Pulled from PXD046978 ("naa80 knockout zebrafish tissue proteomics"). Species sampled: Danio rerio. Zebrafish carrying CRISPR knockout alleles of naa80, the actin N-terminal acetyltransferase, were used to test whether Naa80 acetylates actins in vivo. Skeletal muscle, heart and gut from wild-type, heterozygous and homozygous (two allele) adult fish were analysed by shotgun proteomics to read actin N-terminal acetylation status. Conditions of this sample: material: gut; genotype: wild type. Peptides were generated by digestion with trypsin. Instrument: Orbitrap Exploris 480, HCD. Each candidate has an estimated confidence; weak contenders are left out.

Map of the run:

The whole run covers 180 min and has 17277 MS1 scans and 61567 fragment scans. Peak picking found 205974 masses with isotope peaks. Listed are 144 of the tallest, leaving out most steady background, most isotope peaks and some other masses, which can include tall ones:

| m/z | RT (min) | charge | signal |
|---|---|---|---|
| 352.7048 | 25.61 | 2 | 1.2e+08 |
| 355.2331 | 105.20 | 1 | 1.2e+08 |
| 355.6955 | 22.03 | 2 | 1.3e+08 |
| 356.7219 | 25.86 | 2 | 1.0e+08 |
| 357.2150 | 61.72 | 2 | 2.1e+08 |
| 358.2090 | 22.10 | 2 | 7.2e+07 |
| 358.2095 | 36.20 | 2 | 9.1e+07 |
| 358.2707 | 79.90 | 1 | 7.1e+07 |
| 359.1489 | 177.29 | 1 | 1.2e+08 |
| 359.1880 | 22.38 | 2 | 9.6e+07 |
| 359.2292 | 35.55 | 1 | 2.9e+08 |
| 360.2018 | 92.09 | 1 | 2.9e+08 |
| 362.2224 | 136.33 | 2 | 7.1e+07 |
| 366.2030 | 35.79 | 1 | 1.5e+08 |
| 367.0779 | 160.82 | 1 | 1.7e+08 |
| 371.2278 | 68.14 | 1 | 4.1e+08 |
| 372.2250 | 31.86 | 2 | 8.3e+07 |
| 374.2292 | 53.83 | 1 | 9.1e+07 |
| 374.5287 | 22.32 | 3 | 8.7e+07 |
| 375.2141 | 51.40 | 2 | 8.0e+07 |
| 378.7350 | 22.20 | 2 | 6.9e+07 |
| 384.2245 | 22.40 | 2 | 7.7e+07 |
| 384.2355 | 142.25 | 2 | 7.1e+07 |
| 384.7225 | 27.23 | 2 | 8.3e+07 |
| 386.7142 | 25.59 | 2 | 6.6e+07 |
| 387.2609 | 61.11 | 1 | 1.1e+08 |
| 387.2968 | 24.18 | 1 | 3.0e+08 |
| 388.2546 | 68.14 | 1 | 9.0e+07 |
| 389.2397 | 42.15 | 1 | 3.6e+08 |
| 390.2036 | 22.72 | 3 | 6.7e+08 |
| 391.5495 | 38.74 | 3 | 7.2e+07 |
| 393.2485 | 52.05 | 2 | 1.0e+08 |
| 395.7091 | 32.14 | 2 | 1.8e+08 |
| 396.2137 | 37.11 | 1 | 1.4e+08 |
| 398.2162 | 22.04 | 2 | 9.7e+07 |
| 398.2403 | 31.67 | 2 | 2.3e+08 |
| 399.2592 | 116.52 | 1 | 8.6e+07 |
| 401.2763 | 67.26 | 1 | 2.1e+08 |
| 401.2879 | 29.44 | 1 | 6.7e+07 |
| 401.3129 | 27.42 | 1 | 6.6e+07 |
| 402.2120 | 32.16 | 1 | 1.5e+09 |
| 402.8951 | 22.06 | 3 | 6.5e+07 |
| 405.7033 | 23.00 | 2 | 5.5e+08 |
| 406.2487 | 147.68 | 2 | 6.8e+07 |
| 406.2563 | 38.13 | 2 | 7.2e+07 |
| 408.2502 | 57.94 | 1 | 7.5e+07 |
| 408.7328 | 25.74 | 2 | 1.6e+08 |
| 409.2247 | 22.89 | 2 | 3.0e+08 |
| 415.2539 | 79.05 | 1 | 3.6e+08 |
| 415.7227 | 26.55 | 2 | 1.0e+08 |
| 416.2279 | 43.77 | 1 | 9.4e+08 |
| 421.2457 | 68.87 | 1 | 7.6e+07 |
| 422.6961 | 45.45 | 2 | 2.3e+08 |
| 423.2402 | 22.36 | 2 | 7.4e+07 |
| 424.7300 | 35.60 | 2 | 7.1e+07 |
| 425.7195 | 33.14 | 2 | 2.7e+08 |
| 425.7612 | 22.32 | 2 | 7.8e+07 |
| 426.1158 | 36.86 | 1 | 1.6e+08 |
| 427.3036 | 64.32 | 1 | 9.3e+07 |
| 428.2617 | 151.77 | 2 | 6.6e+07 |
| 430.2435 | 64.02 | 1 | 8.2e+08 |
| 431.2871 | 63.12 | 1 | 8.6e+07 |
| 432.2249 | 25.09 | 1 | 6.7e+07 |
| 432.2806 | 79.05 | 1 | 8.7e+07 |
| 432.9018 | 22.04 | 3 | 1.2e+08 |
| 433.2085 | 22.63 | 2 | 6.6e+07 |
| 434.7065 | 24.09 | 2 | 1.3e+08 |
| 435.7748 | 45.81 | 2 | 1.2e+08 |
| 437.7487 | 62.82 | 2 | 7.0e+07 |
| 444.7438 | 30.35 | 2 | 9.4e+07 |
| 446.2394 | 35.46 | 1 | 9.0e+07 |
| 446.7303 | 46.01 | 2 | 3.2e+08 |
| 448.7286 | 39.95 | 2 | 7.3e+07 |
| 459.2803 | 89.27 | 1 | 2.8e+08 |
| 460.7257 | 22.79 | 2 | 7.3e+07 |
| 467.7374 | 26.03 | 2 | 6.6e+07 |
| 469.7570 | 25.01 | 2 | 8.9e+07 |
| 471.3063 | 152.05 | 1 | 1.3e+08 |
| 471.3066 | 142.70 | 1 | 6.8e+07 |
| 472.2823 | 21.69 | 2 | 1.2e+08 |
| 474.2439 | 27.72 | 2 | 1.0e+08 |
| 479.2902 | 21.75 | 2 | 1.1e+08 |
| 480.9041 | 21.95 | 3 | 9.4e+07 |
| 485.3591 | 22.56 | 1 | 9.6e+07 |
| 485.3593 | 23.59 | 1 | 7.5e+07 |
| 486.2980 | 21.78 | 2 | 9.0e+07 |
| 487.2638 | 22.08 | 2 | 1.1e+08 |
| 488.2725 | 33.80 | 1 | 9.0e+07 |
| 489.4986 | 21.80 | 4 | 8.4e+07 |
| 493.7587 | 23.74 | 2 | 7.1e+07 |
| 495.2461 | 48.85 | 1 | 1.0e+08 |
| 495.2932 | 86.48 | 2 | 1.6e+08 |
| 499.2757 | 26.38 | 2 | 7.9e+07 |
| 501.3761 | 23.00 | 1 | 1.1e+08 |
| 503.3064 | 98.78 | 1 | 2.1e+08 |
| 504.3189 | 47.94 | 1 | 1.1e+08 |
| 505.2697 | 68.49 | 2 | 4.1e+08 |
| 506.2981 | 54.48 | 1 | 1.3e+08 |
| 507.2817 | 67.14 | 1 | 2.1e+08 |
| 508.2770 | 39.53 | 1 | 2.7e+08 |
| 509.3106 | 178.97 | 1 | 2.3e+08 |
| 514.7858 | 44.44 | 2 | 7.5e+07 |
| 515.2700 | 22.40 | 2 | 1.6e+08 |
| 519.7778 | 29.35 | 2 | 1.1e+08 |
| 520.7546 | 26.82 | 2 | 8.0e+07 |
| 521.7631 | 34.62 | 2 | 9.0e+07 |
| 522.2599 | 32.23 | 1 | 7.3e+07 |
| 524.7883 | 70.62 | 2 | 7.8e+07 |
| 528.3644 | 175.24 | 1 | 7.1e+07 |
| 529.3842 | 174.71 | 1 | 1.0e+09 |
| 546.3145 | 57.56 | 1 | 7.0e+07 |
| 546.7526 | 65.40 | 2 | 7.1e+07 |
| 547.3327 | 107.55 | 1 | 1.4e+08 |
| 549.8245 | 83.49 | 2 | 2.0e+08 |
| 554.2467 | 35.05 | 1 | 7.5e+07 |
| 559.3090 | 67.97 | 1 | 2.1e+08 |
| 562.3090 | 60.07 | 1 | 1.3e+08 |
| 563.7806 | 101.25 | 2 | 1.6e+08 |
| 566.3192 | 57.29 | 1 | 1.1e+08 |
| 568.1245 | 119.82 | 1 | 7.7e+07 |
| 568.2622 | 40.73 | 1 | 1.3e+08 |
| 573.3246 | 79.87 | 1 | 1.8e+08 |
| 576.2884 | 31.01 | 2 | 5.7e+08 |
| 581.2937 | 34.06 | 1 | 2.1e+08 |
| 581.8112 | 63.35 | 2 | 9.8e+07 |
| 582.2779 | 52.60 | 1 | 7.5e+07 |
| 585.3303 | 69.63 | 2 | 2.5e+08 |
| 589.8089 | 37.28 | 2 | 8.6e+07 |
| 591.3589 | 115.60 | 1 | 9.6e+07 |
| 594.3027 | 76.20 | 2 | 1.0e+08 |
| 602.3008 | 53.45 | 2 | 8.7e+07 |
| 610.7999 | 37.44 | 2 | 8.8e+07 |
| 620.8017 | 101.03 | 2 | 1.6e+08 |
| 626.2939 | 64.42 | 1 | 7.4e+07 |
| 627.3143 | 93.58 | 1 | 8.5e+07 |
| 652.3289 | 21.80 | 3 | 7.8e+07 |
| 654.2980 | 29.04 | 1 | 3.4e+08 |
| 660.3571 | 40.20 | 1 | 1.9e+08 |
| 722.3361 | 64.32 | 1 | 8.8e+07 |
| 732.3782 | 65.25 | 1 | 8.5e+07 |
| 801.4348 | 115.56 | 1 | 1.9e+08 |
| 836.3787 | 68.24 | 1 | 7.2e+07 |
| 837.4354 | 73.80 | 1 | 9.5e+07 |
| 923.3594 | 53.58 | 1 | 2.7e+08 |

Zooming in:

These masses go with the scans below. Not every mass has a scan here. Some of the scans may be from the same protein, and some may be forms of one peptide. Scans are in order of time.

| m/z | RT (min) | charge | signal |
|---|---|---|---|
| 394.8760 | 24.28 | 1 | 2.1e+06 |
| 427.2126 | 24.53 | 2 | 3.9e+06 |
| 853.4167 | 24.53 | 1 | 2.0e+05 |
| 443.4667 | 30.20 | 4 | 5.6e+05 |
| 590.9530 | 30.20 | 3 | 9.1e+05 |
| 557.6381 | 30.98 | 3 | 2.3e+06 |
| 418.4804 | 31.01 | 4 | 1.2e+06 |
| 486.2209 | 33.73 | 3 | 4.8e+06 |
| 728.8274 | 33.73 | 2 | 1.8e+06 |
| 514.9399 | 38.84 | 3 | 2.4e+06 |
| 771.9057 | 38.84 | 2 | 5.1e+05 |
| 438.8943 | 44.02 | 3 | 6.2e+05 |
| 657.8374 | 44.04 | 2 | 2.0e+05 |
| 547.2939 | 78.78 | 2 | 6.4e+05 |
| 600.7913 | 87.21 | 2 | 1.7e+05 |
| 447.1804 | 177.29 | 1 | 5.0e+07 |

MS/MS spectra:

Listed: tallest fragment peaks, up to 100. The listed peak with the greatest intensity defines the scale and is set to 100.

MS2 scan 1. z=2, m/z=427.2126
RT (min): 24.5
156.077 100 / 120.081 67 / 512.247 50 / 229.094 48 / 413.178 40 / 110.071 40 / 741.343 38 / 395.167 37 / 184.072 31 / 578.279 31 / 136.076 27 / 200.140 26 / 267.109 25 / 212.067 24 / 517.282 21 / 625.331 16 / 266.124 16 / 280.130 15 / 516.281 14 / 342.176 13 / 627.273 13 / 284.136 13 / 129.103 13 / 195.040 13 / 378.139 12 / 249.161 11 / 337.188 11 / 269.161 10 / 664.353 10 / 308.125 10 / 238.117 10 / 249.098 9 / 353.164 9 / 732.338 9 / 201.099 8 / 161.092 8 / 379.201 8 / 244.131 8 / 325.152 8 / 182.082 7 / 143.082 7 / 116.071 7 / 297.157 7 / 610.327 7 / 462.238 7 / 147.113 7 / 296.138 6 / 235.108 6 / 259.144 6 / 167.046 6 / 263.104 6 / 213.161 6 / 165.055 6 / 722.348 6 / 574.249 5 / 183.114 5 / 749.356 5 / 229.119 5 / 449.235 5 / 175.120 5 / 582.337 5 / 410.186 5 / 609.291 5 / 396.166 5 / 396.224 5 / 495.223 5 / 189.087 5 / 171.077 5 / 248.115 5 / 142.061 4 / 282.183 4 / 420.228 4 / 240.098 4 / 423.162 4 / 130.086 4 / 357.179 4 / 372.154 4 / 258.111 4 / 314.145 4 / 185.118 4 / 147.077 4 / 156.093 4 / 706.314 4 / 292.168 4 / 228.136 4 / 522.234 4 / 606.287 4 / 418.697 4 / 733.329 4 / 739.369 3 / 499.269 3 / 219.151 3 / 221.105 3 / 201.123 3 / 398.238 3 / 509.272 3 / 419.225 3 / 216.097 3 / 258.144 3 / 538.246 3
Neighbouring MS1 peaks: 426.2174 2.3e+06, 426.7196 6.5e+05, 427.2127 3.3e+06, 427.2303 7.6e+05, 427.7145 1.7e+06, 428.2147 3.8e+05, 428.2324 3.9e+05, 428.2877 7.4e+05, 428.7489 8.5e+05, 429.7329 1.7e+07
Interpretation: NNLVEQH
Certainty: firm
Source protein: Dolichyl-diphosphooligosaccharide--protein glycosyltransferase subunit 1 (rpn1, Q8AYB9)
Peaks accounted for: 156.077 is y1 | 284.136 is y2 | 413.178 is y3 | 512.247 is y4 | 625.331 is y5 | 739.369 is y6 | 229.094 is b2 | 342.176 is b3 | 266.124 is y2-H2O | 267.109 is y2-NH3 | 395.167 is y3-H2O | 495.223 is y4-NH3 | 248.115 is y4-NH3^2 | 722.348 is y6-NH3 | 212.067 is b2-NH3 | 325.152 is b3-NH3 | 201.099 is a2 | 418.697 is parent-NH3^2 | 357.179 is VEQ internal | 110.071 is imm(H)

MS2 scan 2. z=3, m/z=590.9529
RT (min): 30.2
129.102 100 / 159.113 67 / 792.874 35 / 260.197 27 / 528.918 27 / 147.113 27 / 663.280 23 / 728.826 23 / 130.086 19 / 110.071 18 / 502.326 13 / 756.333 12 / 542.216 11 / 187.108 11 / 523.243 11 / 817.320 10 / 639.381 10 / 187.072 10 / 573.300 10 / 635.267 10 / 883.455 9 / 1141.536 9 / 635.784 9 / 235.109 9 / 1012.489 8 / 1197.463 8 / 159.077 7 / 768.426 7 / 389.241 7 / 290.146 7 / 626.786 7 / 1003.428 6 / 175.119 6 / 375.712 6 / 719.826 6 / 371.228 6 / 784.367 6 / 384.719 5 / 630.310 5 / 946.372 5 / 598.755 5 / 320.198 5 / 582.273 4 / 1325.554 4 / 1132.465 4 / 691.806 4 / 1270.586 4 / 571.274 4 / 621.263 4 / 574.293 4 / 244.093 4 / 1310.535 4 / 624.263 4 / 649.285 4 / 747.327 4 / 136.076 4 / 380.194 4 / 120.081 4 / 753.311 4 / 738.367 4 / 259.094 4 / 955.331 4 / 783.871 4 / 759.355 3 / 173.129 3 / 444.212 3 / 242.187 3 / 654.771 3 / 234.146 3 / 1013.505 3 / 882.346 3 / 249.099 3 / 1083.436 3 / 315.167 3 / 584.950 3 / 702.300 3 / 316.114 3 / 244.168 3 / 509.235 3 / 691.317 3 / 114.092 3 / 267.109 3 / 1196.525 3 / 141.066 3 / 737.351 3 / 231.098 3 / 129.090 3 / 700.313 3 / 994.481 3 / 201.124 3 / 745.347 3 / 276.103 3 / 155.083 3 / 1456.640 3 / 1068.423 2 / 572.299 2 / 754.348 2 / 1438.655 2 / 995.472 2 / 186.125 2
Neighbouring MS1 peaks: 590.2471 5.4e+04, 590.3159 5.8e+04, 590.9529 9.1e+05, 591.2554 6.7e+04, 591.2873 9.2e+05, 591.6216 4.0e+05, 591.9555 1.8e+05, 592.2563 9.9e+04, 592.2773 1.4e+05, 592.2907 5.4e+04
Interpretation: SVKGEEEEDEHLELK
Certainty: firm
Source protein: Dolichyl-diphosphooligosaccharide--protein glycosyltransferase subunit 1 (rpn1, Q8AYB9)
Peaks accounted for: 147.113 is y1 | 260.197 is y2 | 389.241 is y3 | 502.326 is y4 | 639.381 is y5 | 320.198 is y5^2 | 768.426 is y6 | 384.719 is y6^2 | 883.455 is y7 | 1012.489 is y8 | 1141.536 is y9 | 571.274 is y9^2 | 1270.586 is y10 | 700.313 is y11^2 | 1456.640 is y12 | 728.826 is y12^2 | 792.874 is y13^2 | 528.918 is y13^3 | 187.108 is b2 | 630.310 is b6 | 759.355 is b7 | 1003.428 is b9 | 1132.465 is b10 | 635.267 is b11^2 | 691.806 is b12^2 | 756.333 is b13^2 | 129.102 is y1-H2O | 130.086 is y1-NH3 | 242.187 is y2-H2O | 371.228 is y3-H2O | 375.712 is y6-H2O^2 | 994.481 is y8-H2O | 995.472 is y8-NH3 | 626.786 is y10-H2O^2 | 691.317 is y11-H2O^2 | 1438.655 is y12-H2O | 719.826 is y12-H2O^2 | 783.871 is y13-H2O^2 | 784.367 is y13-NH3^2 | 747.327 is b13-H2O^2 | 159.113 is a2 | 584.950 is parent-H2O^3 | 159.077 is GE-CO internal | 186.125 is KG internal | 187.072 is GE internal | 231.098 is EE-CO internal | 249.099 is EH-H2O internal | 259.094 is EE internal | 267.109 is EH internal | 315.167 is KGE internal | 316.114 is GEE internal | 380.194 is EHL internal | 444.212 is KGEE internal | 509.235 is EHLE internal | 110.071 is imm(H)

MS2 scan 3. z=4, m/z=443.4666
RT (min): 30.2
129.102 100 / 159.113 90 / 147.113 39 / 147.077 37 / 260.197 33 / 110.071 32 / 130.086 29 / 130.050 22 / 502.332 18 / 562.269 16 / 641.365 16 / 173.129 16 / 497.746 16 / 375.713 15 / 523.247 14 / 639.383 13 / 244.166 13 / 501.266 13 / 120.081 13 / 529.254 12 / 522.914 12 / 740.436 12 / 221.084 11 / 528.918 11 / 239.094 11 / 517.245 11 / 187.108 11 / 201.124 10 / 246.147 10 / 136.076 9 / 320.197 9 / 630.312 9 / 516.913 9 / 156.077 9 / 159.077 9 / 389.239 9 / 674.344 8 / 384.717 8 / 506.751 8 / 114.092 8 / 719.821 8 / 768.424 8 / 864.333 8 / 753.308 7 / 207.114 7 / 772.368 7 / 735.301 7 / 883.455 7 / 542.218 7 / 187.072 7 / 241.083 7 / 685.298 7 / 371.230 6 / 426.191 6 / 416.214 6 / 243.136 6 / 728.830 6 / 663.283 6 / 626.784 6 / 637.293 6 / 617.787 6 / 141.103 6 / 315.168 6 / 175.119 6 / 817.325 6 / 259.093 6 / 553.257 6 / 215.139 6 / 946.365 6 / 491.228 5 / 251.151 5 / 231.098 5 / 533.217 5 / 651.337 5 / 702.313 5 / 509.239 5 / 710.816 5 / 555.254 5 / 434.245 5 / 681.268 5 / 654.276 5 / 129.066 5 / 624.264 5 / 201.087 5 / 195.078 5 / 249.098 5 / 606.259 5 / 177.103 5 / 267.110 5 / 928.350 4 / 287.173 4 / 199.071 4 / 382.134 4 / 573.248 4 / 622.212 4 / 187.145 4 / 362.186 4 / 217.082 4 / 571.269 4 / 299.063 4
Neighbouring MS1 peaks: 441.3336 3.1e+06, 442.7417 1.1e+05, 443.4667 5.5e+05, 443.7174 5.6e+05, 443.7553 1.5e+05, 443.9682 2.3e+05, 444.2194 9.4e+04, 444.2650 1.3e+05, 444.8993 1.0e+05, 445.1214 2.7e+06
The same neutral mass as scan 2, at another charge and at about the same time. Shared peaks include scan 2's y5, y5^2, y6, y6^2, y7, y9^2, y12^2 and y13^3.
Interpretation: SVKGEEEEDEHLELK
Certainty: firm
Source protein: Dolichyl-diphosphooligosaccharide--protein glycosyltransferase subunit 1 (rpn1, Q8AYB9)
Peaks accounted for: 147.113 is y1 | 260.197 is y2 | 389.239 is y3 | 639.383 is y5 | 320.197 is y5^2 | 768.424 is y6 | 384.717 is y6^2 | 883.455 is y7 | 506.751 is y8^2 | 571.269 is y9^2 | 728.830 is y12^2 | 528.918 is y13^3 | 187.108 is b2 | 501.266 is b5 | 630.312 is b6 | 129.102 is y1-H2O | 130.086 is y1-NH3 | 371.230 is y3-H2O | 375.713 is y6-H2O^2 | 497.746 is y8-H2O^2 | 562.269 is y9-H2O^2 | 626.784 is y10-H2O^2 | 719.821 is y12-H2O^2 | 159.113 is a2 | 315.168 is KGE internal | 382.134 is DEH internal | 509.239 is EHLE internal | 110.071 is imm(H) | 529.254 is y13^3 M+1

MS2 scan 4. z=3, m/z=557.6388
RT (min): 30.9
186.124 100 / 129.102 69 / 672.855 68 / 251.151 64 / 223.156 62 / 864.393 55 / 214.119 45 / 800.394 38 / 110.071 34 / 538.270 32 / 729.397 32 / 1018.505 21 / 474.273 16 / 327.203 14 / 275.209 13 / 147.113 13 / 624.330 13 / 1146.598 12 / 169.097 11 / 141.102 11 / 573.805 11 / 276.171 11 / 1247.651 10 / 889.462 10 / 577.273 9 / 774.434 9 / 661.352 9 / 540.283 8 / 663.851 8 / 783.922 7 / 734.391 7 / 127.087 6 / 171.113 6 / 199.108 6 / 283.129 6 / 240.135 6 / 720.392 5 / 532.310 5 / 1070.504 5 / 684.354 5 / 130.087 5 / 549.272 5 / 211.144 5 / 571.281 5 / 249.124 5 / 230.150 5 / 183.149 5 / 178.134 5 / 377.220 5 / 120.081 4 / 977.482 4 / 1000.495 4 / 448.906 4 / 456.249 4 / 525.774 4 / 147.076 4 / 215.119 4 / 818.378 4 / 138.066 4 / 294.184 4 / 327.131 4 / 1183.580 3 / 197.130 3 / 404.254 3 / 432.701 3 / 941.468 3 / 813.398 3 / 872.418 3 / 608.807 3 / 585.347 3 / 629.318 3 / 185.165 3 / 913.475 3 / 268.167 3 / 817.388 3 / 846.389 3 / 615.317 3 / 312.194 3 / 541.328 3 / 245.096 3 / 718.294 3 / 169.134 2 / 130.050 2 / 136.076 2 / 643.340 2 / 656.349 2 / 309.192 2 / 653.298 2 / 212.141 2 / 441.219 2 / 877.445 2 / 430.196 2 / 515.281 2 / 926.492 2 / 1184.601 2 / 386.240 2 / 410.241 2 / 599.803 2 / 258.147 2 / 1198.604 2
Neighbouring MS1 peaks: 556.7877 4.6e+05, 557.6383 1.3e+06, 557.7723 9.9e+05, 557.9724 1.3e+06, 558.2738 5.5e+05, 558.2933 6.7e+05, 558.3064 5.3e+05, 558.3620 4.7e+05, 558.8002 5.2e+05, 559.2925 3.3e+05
Interpretation: NVLPTKEDIEQEKK
Certainty: firm
Source protein: Thymosin beta (tmsb1, A0A097)
Peaks accounted for: 147.113 is y1 | 275.209 is y2 | 404.254 is y3 | 532.310 is y4 | 661.352 is y5 | 774.434 is y6 | 889.462 is y7 | 1018.505 is y8 | 1146.598 is y9 | 573.805 is y9^2 | 1247.651 is y10 | 624.330 is y10^2 | 672.855 is y11^2 | 448.906 is y11^3 | 729.397 is y12^2 | 214.119 is b2 | 327.203 is b3 | 129.102 is y1-H2O | 130.087 is y1-NH3 | 386.240 is y3-H2O | 515.281 is y4-NH3 | 258.147 is y4-NH3^2 | 643.340 is y5-H2O | 1000.495 is y8-H2O | 615.317 is y10-H2O^2 | 663.851 is y11-H2O^2 | 720.392 is y12-H2O^2 | 309.192 is b3-H2O | 186.124 is a2 | 312.194 is LPT internal | 456.249 is PTKE internal | 684.354 is PTKEDI internal
Likely co-fragmented peptide: HLPNDPM[+15.9949]FK (2+), giving 251.151 is b2 | 294.184 is y2 | 441.219 is y3 | 538.270 is y4 | 577.273 is b5 | 653.298 is y5 | 864.393 is y7 | 977.482 is y8

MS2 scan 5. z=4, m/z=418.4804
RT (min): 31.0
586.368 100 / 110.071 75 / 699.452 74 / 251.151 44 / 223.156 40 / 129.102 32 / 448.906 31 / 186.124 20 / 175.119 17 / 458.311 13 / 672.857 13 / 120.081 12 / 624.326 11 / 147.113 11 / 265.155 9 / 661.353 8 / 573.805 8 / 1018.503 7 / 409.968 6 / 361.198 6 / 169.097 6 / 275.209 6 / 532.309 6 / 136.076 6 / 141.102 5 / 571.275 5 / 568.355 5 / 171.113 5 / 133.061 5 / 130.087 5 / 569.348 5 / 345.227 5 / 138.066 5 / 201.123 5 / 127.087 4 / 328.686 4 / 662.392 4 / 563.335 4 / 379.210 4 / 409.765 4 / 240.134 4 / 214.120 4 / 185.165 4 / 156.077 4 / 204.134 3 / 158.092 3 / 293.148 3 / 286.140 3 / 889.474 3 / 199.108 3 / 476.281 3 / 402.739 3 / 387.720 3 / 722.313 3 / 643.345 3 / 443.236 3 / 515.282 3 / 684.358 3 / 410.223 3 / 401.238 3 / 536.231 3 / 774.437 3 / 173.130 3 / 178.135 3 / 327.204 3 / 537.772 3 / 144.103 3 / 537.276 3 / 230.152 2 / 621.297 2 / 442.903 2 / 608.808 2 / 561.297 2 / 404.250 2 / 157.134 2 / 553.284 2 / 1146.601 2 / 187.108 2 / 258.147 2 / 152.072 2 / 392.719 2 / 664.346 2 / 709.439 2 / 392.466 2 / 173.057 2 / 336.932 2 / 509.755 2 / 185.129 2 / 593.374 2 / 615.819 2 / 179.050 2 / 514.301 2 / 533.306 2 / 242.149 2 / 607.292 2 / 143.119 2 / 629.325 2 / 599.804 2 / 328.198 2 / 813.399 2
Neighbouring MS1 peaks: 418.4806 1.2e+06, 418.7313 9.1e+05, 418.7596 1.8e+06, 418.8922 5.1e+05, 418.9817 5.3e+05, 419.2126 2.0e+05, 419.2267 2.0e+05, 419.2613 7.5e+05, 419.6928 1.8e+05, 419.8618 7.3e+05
Same neutral mass as scan 4, at another charge and at about the same time. The peaks in common include scan 4's y6, y7, y8, y9, y9^2, y10^2, y11^2 and y11^3.
Interpretation: NVLPTKEDIEQEKK
Certainty: firm
Source protein: Thymosin beta (tmsb1, A0A097)
Peaks accounted for: 147.113 is y1 | 275.209 is y2 | 404.250 is y3 | 532.309 is y4 | 661.353 is y5 | 774.437 is y6 | 387.720 is y6^2 | 889.474 is y7 | 1018.503 is y8 | 509.755 is y8^2 | 1146.601 is y9 | 573.805 is y9^2 | 624.326 is y10^2 | 672.857 is y11^2 | 448.906 is y11^3 | 336.932 is y11^4 | 214.120 is b2 | 327.204 is b3 | 129.102 is y1-H2O | 130.087 is y1-NH3 | 514.301 is y4-H2O | 515.282 is y4-NH3 | 258.147 is y4-NH3^2 | 643.345 is y5-H2O | 379.210 is y6-NH3^2 | 615.819 is y10-NH3^2 | 664.346 is y11-NH3^2 | 561.297 is b10-H2O^2 | 186.124 is a2 | 571.275 is PTKED internal | 684.358 is PTKEDI internal
Likely co-fragmented peptide: HLQLAVR (2+), giving 175.119 is y1 | 251.151 is b2 | 345.227 is y3 | 458.311 is y4 | 563.335 is b5 | 586.368 is y5 | 699.452 is y6

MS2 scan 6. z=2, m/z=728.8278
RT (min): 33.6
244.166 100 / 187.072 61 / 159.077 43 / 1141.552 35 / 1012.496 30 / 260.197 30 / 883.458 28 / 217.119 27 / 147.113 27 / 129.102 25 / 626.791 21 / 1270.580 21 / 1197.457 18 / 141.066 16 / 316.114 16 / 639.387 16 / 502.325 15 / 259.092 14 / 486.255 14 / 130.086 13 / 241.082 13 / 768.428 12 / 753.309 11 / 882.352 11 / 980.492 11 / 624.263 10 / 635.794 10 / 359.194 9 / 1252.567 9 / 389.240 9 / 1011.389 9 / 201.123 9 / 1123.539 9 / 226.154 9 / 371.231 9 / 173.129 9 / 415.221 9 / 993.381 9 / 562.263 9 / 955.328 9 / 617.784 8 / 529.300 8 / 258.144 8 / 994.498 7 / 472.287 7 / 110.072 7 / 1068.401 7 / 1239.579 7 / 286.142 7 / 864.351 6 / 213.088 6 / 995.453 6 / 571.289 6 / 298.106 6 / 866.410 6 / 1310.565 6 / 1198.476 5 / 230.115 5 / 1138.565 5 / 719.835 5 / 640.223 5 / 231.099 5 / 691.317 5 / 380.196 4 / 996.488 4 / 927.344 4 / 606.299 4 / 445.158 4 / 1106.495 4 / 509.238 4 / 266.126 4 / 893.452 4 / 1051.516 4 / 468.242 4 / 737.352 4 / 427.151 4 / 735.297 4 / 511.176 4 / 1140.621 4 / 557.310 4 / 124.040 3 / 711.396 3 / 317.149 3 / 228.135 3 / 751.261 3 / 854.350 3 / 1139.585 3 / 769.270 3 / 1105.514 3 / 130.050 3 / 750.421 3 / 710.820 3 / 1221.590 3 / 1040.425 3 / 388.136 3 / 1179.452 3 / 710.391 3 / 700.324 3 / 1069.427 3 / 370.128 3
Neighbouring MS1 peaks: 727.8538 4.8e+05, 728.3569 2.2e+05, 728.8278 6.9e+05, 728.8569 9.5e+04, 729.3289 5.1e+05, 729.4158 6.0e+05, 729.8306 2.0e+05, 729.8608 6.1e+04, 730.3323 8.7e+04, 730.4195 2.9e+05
Relative to scan 2, this peptide measures about 314.20 Da lighter. Recurring here: that scan's y2, y3, y4, y5, y6, y7, y8 and y10. Moved by the same mass: scan 2's b6 to 316.114 (b3 here), b7 to 445.158 (b4 here).
Interpretation: GEEEEDEHLELK
Certainty: firm
Source protein: Dolichyl-diphosphooligosaccharide--protein glycosyltransferase subunit 1 (rpn1, Q8AYB9)
Peaks accounted for: 147.113 is y1 | 260.197 is y2 | 389.240 is y3 | 502.325 is y4 | 639.387 is y5 | 768.428 is y6 | 883.458 is y7 | 1012.496 is y8 | 1270.580 is y10 | 635.794 is y10^2 | 187.072 is b2 | 316.114 is b3 | 445.158 is b4 | 955.328 is b8 | 1197.457 is b10 | 129.102 is y1-H2O | 130.086 is y1-NH3 | 371.231 is y3-H2O | 750.421 is y6-H2O | 1123.539 is y9-H2O | 562.263 is y9-H2O^2 | 1252.567 is y10-H2O | 626.791 is y10-H2O^2 | 691.317 is y11-H2O^2 | 298.106 is b3-H2O | 427.151 is b4-H2O | 1179.452 is b10-H2O | 159.077 is a2 | 231.099 is EE-CO internal | 241.082 is EE-H2O internal | 259.092 is EE internal | 370.128 is EEE-H2O internal | 380.196 is EHL internal | 388.136 is EEE internal | 509.238 is EHLE internal | 511.176 is EDEH internal | 110.072 is imm(H)

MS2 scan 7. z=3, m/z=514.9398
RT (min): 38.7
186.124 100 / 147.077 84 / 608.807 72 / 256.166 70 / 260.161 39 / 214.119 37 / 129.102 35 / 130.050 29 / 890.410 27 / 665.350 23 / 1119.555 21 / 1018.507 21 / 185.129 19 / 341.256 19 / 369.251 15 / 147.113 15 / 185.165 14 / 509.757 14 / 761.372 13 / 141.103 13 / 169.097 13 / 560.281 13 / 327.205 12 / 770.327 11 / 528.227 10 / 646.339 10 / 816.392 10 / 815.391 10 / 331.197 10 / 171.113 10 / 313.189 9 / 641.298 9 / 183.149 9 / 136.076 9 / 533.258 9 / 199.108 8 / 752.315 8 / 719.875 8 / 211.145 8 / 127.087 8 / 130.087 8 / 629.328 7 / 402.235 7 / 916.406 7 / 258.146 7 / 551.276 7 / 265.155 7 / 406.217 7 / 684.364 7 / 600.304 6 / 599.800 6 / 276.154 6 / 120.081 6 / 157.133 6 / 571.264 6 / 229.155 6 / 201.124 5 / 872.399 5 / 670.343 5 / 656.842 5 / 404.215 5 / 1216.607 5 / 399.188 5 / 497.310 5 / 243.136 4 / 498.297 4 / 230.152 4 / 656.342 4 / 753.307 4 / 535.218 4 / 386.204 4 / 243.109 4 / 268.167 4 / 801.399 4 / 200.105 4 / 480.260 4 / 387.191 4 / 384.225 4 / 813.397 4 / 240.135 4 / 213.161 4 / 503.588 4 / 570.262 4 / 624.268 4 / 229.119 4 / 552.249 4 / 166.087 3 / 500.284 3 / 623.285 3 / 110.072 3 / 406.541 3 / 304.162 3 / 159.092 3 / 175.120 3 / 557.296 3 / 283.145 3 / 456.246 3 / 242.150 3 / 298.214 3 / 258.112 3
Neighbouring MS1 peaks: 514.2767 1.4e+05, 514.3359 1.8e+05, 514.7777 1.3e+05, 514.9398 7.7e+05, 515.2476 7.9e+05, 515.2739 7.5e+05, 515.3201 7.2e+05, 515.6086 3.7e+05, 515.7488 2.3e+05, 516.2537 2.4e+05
Against scan 5, the neutral mass is about 128.09 Da lighter. Recurring here: that scan's b2, b3 and y1. Moved by the same mass: scan 5's y3 to 276.154 (y2 here), y4 to 404.215 (y3 here), y5 to 533.258 (y4 here), y6 to 646.339 (y5 here), y7 to 761.372 (y6 here).
Interpretation: NVLPTKEDIEQEK
Certainty: firm
Source protein: Thymosin beta (tmsb1, A0A097)
Peaks accounted for: 147.113 is y1 | 276.154 is y2 | 404.215 is y3 | 533.258 is y4 | 646.339 is y5 | 761.372 is y6 | 890.410 is y7 | 1018.507 is y8 | 509.757 is y8^2 | 1119.555 is y9 | 560.281 is y9^2 | 1216.607 is y10 | 608.807 is y10^2 | 665.350 is y11^2 | 214.119 is b2 | 327.205 is b3 | 129.102 is y1-H2O | 130.087 is y1-NH3 | 258.146 is y2-H2O | 386.204 is y3-H2O | 387.191 is y3-NH3 | 872.399 is y7-H2O | 551.276 is y9-H2O^2 | 599.800 is y10-H2O^2 | 656.342 is y11-H2O^2 | 656.842 is y11-NH3^2 | 186.124 is a2 | 456.246 is PTKE internal | 600.304 is y10-H2O^2 M+1

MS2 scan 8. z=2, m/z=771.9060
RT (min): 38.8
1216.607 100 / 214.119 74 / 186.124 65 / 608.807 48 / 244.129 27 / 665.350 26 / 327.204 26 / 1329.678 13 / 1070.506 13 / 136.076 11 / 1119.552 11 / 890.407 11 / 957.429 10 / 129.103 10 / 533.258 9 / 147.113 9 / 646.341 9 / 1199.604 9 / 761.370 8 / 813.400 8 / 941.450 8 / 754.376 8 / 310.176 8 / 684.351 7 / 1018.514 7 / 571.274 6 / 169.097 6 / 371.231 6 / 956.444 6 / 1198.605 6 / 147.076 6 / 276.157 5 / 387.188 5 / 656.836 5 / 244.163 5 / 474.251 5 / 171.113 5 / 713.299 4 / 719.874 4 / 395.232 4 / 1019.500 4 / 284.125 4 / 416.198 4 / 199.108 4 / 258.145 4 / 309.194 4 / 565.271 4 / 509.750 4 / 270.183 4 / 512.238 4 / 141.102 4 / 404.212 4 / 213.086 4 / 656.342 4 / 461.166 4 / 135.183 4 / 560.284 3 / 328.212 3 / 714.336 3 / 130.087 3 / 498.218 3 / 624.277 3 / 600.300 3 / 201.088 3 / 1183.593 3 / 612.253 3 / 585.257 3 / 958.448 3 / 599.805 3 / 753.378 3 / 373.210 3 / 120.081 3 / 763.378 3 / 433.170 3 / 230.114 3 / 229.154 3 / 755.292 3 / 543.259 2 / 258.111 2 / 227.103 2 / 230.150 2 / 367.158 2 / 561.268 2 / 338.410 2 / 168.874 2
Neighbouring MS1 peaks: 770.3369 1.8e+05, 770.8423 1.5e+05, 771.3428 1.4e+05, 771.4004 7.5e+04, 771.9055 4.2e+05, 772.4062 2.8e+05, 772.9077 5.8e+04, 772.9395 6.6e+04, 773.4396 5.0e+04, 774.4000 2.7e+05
The same neutral mass as scan 7, in a different charge state and at about the same time. The peaks in common include scan 7's y7, y8, y8^2, y9, y9^2, y10, y10^2 and y11^2.
Interpretation: NVLPTKEDIEQEK
Certainty: firm
Source protein: Thymosin beta (tmsb1, A0A097)
Peaks accounted for: 147.113 is y1 | 276.157 is y2 | 404.212 is y3 | 533.258 is y4 | 646.341 is y5 | 761.370 is y6 | 890.407 is y7 | 1018.514 is y8 | 509.750 is y8^2 | 1119.552 is y9 | 560.284 is y9^2 | 1216.607 is y10 | 608.807 is y10^2 | 1329.678 is y11 | 665.350 is y11^2 | 214.119 is b2 | 327.204 is b3 | 129.103 is y1-H2O | 130.087 is y1-NH3 | 258.145 is y2-H2O | 387.188 is y3-NH3 | 1198.605 is y10-H2O | 599.805 is y10-H2O^2 | 600.300 is y10-NH3^2 | 656.342 is y11-H2O^2 | 656.836 is y11-NH3^2 | 309.194 is b3-H2O | 310.176 is b3-NH3 | 186.124 is a2 | 171.113 is PT-CO internal | 199.108 is PT internal | 230.114 is EQ-CO internal | 230.150 is TK internal | 258.111 is EQ internal | 571.274 is PTKED internal

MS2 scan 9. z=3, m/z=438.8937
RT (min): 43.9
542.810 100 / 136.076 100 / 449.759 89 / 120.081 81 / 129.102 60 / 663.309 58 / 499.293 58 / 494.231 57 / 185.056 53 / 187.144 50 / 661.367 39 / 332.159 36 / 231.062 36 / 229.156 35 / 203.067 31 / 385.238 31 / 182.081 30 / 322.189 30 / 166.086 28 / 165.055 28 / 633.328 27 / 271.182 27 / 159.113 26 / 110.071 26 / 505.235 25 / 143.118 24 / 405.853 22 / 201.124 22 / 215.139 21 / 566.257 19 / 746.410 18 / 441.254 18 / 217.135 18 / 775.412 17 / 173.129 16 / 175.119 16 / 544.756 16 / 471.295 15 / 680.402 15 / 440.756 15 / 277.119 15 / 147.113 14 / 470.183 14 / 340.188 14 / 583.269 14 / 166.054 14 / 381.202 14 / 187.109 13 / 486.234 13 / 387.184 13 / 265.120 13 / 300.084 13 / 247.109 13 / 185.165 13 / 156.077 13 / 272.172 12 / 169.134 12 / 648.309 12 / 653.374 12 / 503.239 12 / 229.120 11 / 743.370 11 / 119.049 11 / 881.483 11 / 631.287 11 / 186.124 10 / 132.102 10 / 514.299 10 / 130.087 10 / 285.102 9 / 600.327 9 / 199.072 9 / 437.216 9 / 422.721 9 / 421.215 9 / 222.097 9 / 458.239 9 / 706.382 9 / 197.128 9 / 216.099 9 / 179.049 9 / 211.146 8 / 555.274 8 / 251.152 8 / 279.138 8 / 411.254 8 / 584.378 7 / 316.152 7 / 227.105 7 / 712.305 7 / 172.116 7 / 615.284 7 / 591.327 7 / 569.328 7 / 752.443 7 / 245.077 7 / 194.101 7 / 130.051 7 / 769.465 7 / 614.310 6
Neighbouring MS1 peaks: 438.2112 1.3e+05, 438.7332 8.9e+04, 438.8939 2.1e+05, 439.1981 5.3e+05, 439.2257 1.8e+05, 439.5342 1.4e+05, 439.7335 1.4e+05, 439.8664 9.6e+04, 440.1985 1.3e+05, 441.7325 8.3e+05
Interpretation: DDSVEVEIRPR
Certainty: firm
Source protein: Dolichyl-diphosphooligosaccharide--protein glycosyltransferase subunit 1 (rpn1, Q8AYB9)
Peaks accounted for: 175.119 is y1 | 272.172 is y2 | 271.182 is y4^2 | 769.465 is y6 | 385.238 is y6^2 | 449.759 is y7^2 | 499.293 is y8^2 | 542.810 is y9^2 | 600.327 is y10^2 | 231.062 is b2 | 653.374 is y5-NH3 | 752.443 is y6-NH3 | 881.483 is y7-NH3 | 440.756 is y7-H2O^2 | 300.084 is b3-H2O | 203.067 is a2 | 316.152 is SVE internal

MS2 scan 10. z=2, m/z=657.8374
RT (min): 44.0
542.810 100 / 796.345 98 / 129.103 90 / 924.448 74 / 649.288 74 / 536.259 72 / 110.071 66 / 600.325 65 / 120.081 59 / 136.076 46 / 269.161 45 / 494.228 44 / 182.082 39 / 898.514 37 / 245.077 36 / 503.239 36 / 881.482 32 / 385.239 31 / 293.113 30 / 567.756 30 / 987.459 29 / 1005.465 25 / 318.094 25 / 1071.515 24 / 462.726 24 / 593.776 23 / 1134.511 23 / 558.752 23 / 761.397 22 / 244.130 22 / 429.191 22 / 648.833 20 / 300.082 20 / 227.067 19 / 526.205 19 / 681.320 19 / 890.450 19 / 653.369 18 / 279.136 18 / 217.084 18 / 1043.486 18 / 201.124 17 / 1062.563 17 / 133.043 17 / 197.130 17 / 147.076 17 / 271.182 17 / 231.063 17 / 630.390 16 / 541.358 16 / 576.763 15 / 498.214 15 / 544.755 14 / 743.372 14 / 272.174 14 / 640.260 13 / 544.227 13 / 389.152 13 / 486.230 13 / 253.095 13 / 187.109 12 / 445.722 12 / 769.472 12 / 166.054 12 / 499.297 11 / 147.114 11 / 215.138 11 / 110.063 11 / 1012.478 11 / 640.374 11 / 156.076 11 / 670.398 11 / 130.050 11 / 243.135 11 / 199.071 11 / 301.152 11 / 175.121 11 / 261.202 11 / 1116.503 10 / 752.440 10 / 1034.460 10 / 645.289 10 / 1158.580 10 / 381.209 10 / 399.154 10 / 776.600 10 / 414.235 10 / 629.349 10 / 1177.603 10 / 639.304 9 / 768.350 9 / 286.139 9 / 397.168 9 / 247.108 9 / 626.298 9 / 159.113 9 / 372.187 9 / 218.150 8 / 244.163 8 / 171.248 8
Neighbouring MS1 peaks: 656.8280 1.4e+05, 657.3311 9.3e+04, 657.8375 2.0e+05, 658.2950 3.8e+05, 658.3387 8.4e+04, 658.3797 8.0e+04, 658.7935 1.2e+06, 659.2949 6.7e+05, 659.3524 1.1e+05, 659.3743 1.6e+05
Same neutral mass as scan 9, in a different charge state and at about the same time. Shared peaks include scan 9's b2, y1, y2, y6, y6^2, y8^2, y9^2 and y10^2.
Interpretation: DDSVEVEIRPR
Certainty: firm
Source protein: Dolichyl-diphosphooligosaccharide--protein glycosyltransferase subunit 1 (rpn1, Q8AYB9)
Peaks accounted for: 175.121 is y1 | 272.174 is y2 | 541.358 is y4 | 670.398 is y5 | 769.472 is y6 | 385.239 is y6^2 | 898.514 is y7 | 499.297 is y8^2 | 542.810 is y9^2 | 600.325 is y10^2 | 231.063 is b2 | 318.094 is b3 | 653.369 is y5-NH3 | 752.440 is y6-NH3 | 881.482 is y7-NH3 | 300.082 is b3-H2O | 399.154 is b4-H2O | 648.833 is parent-H2O^2

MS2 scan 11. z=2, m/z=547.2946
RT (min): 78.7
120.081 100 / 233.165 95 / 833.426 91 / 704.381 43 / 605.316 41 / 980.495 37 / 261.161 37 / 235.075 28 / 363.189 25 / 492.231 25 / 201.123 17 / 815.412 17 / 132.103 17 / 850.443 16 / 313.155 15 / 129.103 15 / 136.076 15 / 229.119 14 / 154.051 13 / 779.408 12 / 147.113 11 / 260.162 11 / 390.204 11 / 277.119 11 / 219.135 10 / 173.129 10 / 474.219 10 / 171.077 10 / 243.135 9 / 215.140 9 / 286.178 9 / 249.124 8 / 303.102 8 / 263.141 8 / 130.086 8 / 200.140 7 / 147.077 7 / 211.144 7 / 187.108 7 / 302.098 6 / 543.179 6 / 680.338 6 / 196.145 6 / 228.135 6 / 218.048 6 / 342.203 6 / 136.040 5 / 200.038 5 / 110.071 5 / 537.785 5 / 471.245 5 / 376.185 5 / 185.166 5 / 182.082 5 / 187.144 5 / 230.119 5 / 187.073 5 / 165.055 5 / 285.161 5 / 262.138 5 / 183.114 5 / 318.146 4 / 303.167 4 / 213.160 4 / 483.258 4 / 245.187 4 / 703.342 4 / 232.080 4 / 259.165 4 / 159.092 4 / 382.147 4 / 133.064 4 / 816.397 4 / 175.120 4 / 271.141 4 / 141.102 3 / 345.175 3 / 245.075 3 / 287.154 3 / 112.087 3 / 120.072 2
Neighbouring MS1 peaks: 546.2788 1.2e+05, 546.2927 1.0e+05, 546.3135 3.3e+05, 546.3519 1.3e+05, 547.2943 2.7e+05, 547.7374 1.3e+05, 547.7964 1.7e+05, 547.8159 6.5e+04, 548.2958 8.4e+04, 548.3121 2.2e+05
Interpretation: LFEVIETDK
Certainty: firm
Source protein: MAP/microtubule affinity-regulating kinase 3 (mark3b, A0A8M3AL25)
Peaks accounted for: 147.113 is y1 | 262.138 is y2 | 363.189 is y3 | 492.231 is y4 | 605.316 is y5 | 704.381 is y6 | 833.426 is y7 | 980.495 is y8 | 261.161 is b2 | 390.204 is b3 | 129.103 is y1-H2O | 130.086 is y1-NH3 | 345.175 is y3-H2O | 474.219 is y4-H2O | 815.412 is y7-H2O | 816.397 is y7-NH3 | 233.165 is a2 | 185.166 is VI-CO internal | 201.123 is EV-CO internal | 213.160 is VI internal | 215.140 is IE-CO internal | 229.119 is EV internal | 243.135 is IE internal | 249.124 is FE-CO internal | 277.119 is FE internal | 342.203 is EVI internal | 376.185 is FEV internal | 471.245 is EVIE internal | 120.081 is imm(F)

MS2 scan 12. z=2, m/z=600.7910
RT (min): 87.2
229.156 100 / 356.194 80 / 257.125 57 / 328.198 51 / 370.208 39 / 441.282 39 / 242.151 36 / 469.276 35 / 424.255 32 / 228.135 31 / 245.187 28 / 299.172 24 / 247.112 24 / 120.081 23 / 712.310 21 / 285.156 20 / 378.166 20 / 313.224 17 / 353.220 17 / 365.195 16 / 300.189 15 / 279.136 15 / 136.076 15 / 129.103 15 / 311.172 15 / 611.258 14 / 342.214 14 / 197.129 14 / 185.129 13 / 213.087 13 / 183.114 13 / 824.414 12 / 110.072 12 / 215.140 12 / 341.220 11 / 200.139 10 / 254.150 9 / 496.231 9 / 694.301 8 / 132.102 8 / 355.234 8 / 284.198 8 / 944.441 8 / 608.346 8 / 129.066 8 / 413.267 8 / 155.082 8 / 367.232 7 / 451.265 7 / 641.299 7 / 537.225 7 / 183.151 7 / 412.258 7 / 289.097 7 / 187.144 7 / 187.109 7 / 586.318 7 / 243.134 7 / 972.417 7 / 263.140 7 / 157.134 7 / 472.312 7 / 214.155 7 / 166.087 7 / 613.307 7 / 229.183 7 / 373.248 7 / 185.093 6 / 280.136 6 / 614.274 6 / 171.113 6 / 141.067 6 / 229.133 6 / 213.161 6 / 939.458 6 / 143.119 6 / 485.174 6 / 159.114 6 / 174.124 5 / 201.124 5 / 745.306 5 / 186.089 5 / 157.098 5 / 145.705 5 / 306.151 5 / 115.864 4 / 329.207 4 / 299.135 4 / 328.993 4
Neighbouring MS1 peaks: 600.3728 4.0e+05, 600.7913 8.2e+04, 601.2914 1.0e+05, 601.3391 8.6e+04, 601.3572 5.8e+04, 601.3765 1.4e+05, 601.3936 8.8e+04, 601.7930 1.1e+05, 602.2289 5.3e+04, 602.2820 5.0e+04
Interpretation: NIHMDTPYPI
Certainty: firm
Source protein: Dolichyl-diphosphooligosaccharide--protein glycosyltransferase subunit 1 (rpn1, Q8AYB9)
Peaks accounted for: 132.102 is y1 | 229.156 is y2 | 228.135 is b2 | 365.195 is b3 | 496.231 is b4 | 611.258 is b5 | 712.310 is b6 | 972.417 is b8 | 694.301 is b6-H2O | 200.139 is a2 | 110.072 is imm(H) | 136.076 is imm(Y)

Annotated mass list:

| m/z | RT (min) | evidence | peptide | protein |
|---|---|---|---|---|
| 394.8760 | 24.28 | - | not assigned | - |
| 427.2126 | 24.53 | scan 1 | NNLVEQH | rpn1 |
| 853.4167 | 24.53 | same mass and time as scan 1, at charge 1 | NNLVEQH | rpn1 |
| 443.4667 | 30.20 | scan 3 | SVKGEEEEDEHLELK | rpn1 |
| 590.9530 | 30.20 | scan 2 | SVKGEEEEDEHLELK | rpn1 |
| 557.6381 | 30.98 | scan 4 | NVLPTKEDIEQEKK | tmsb1 |
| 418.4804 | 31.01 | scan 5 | NVLPTKEDIEQEKK | tmsb1 |
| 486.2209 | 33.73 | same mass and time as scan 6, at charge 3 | GEEEEDEHLELK | rpn1 |
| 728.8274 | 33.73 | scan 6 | GEEEEDEHLELK | rpn1 |
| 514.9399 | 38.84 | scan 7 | NVLPTKEDIEQEK | tmsb1 |
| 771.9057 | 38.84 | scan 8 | NVLPTKEDIEQEK | tmsb1 |
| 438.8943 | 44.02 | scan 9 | DDSVEVEIRPR | rpn1 |
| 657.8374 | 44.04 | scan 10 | DDSVEVEIRPR | rpn1 |
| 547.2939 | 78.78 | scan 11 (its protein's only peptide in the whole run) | LFEVIETDK | mark3b (rests on one peptide) |
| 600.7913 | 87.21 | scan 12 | NIHMDTPYPI | rpn1 |
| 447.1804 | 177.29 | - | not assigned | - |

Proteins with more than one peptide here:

- Scans 1, 2, 3, 6, 9, 10 and 12: 5 peptides of Dolichyl-diphosphooligosaccharide--protein glycosyltransferase subunit 1 (rpn1, Q8AYB9). These scans cover residues 78-92, 300-310, 371-380 and 405-411 of its 598 residues.
- Scans 4, 5, 7 and 8: 2 peptides of Thymosin beta (tmsb1, A0A097). These scans cover residues 27-40 of its 46 residues.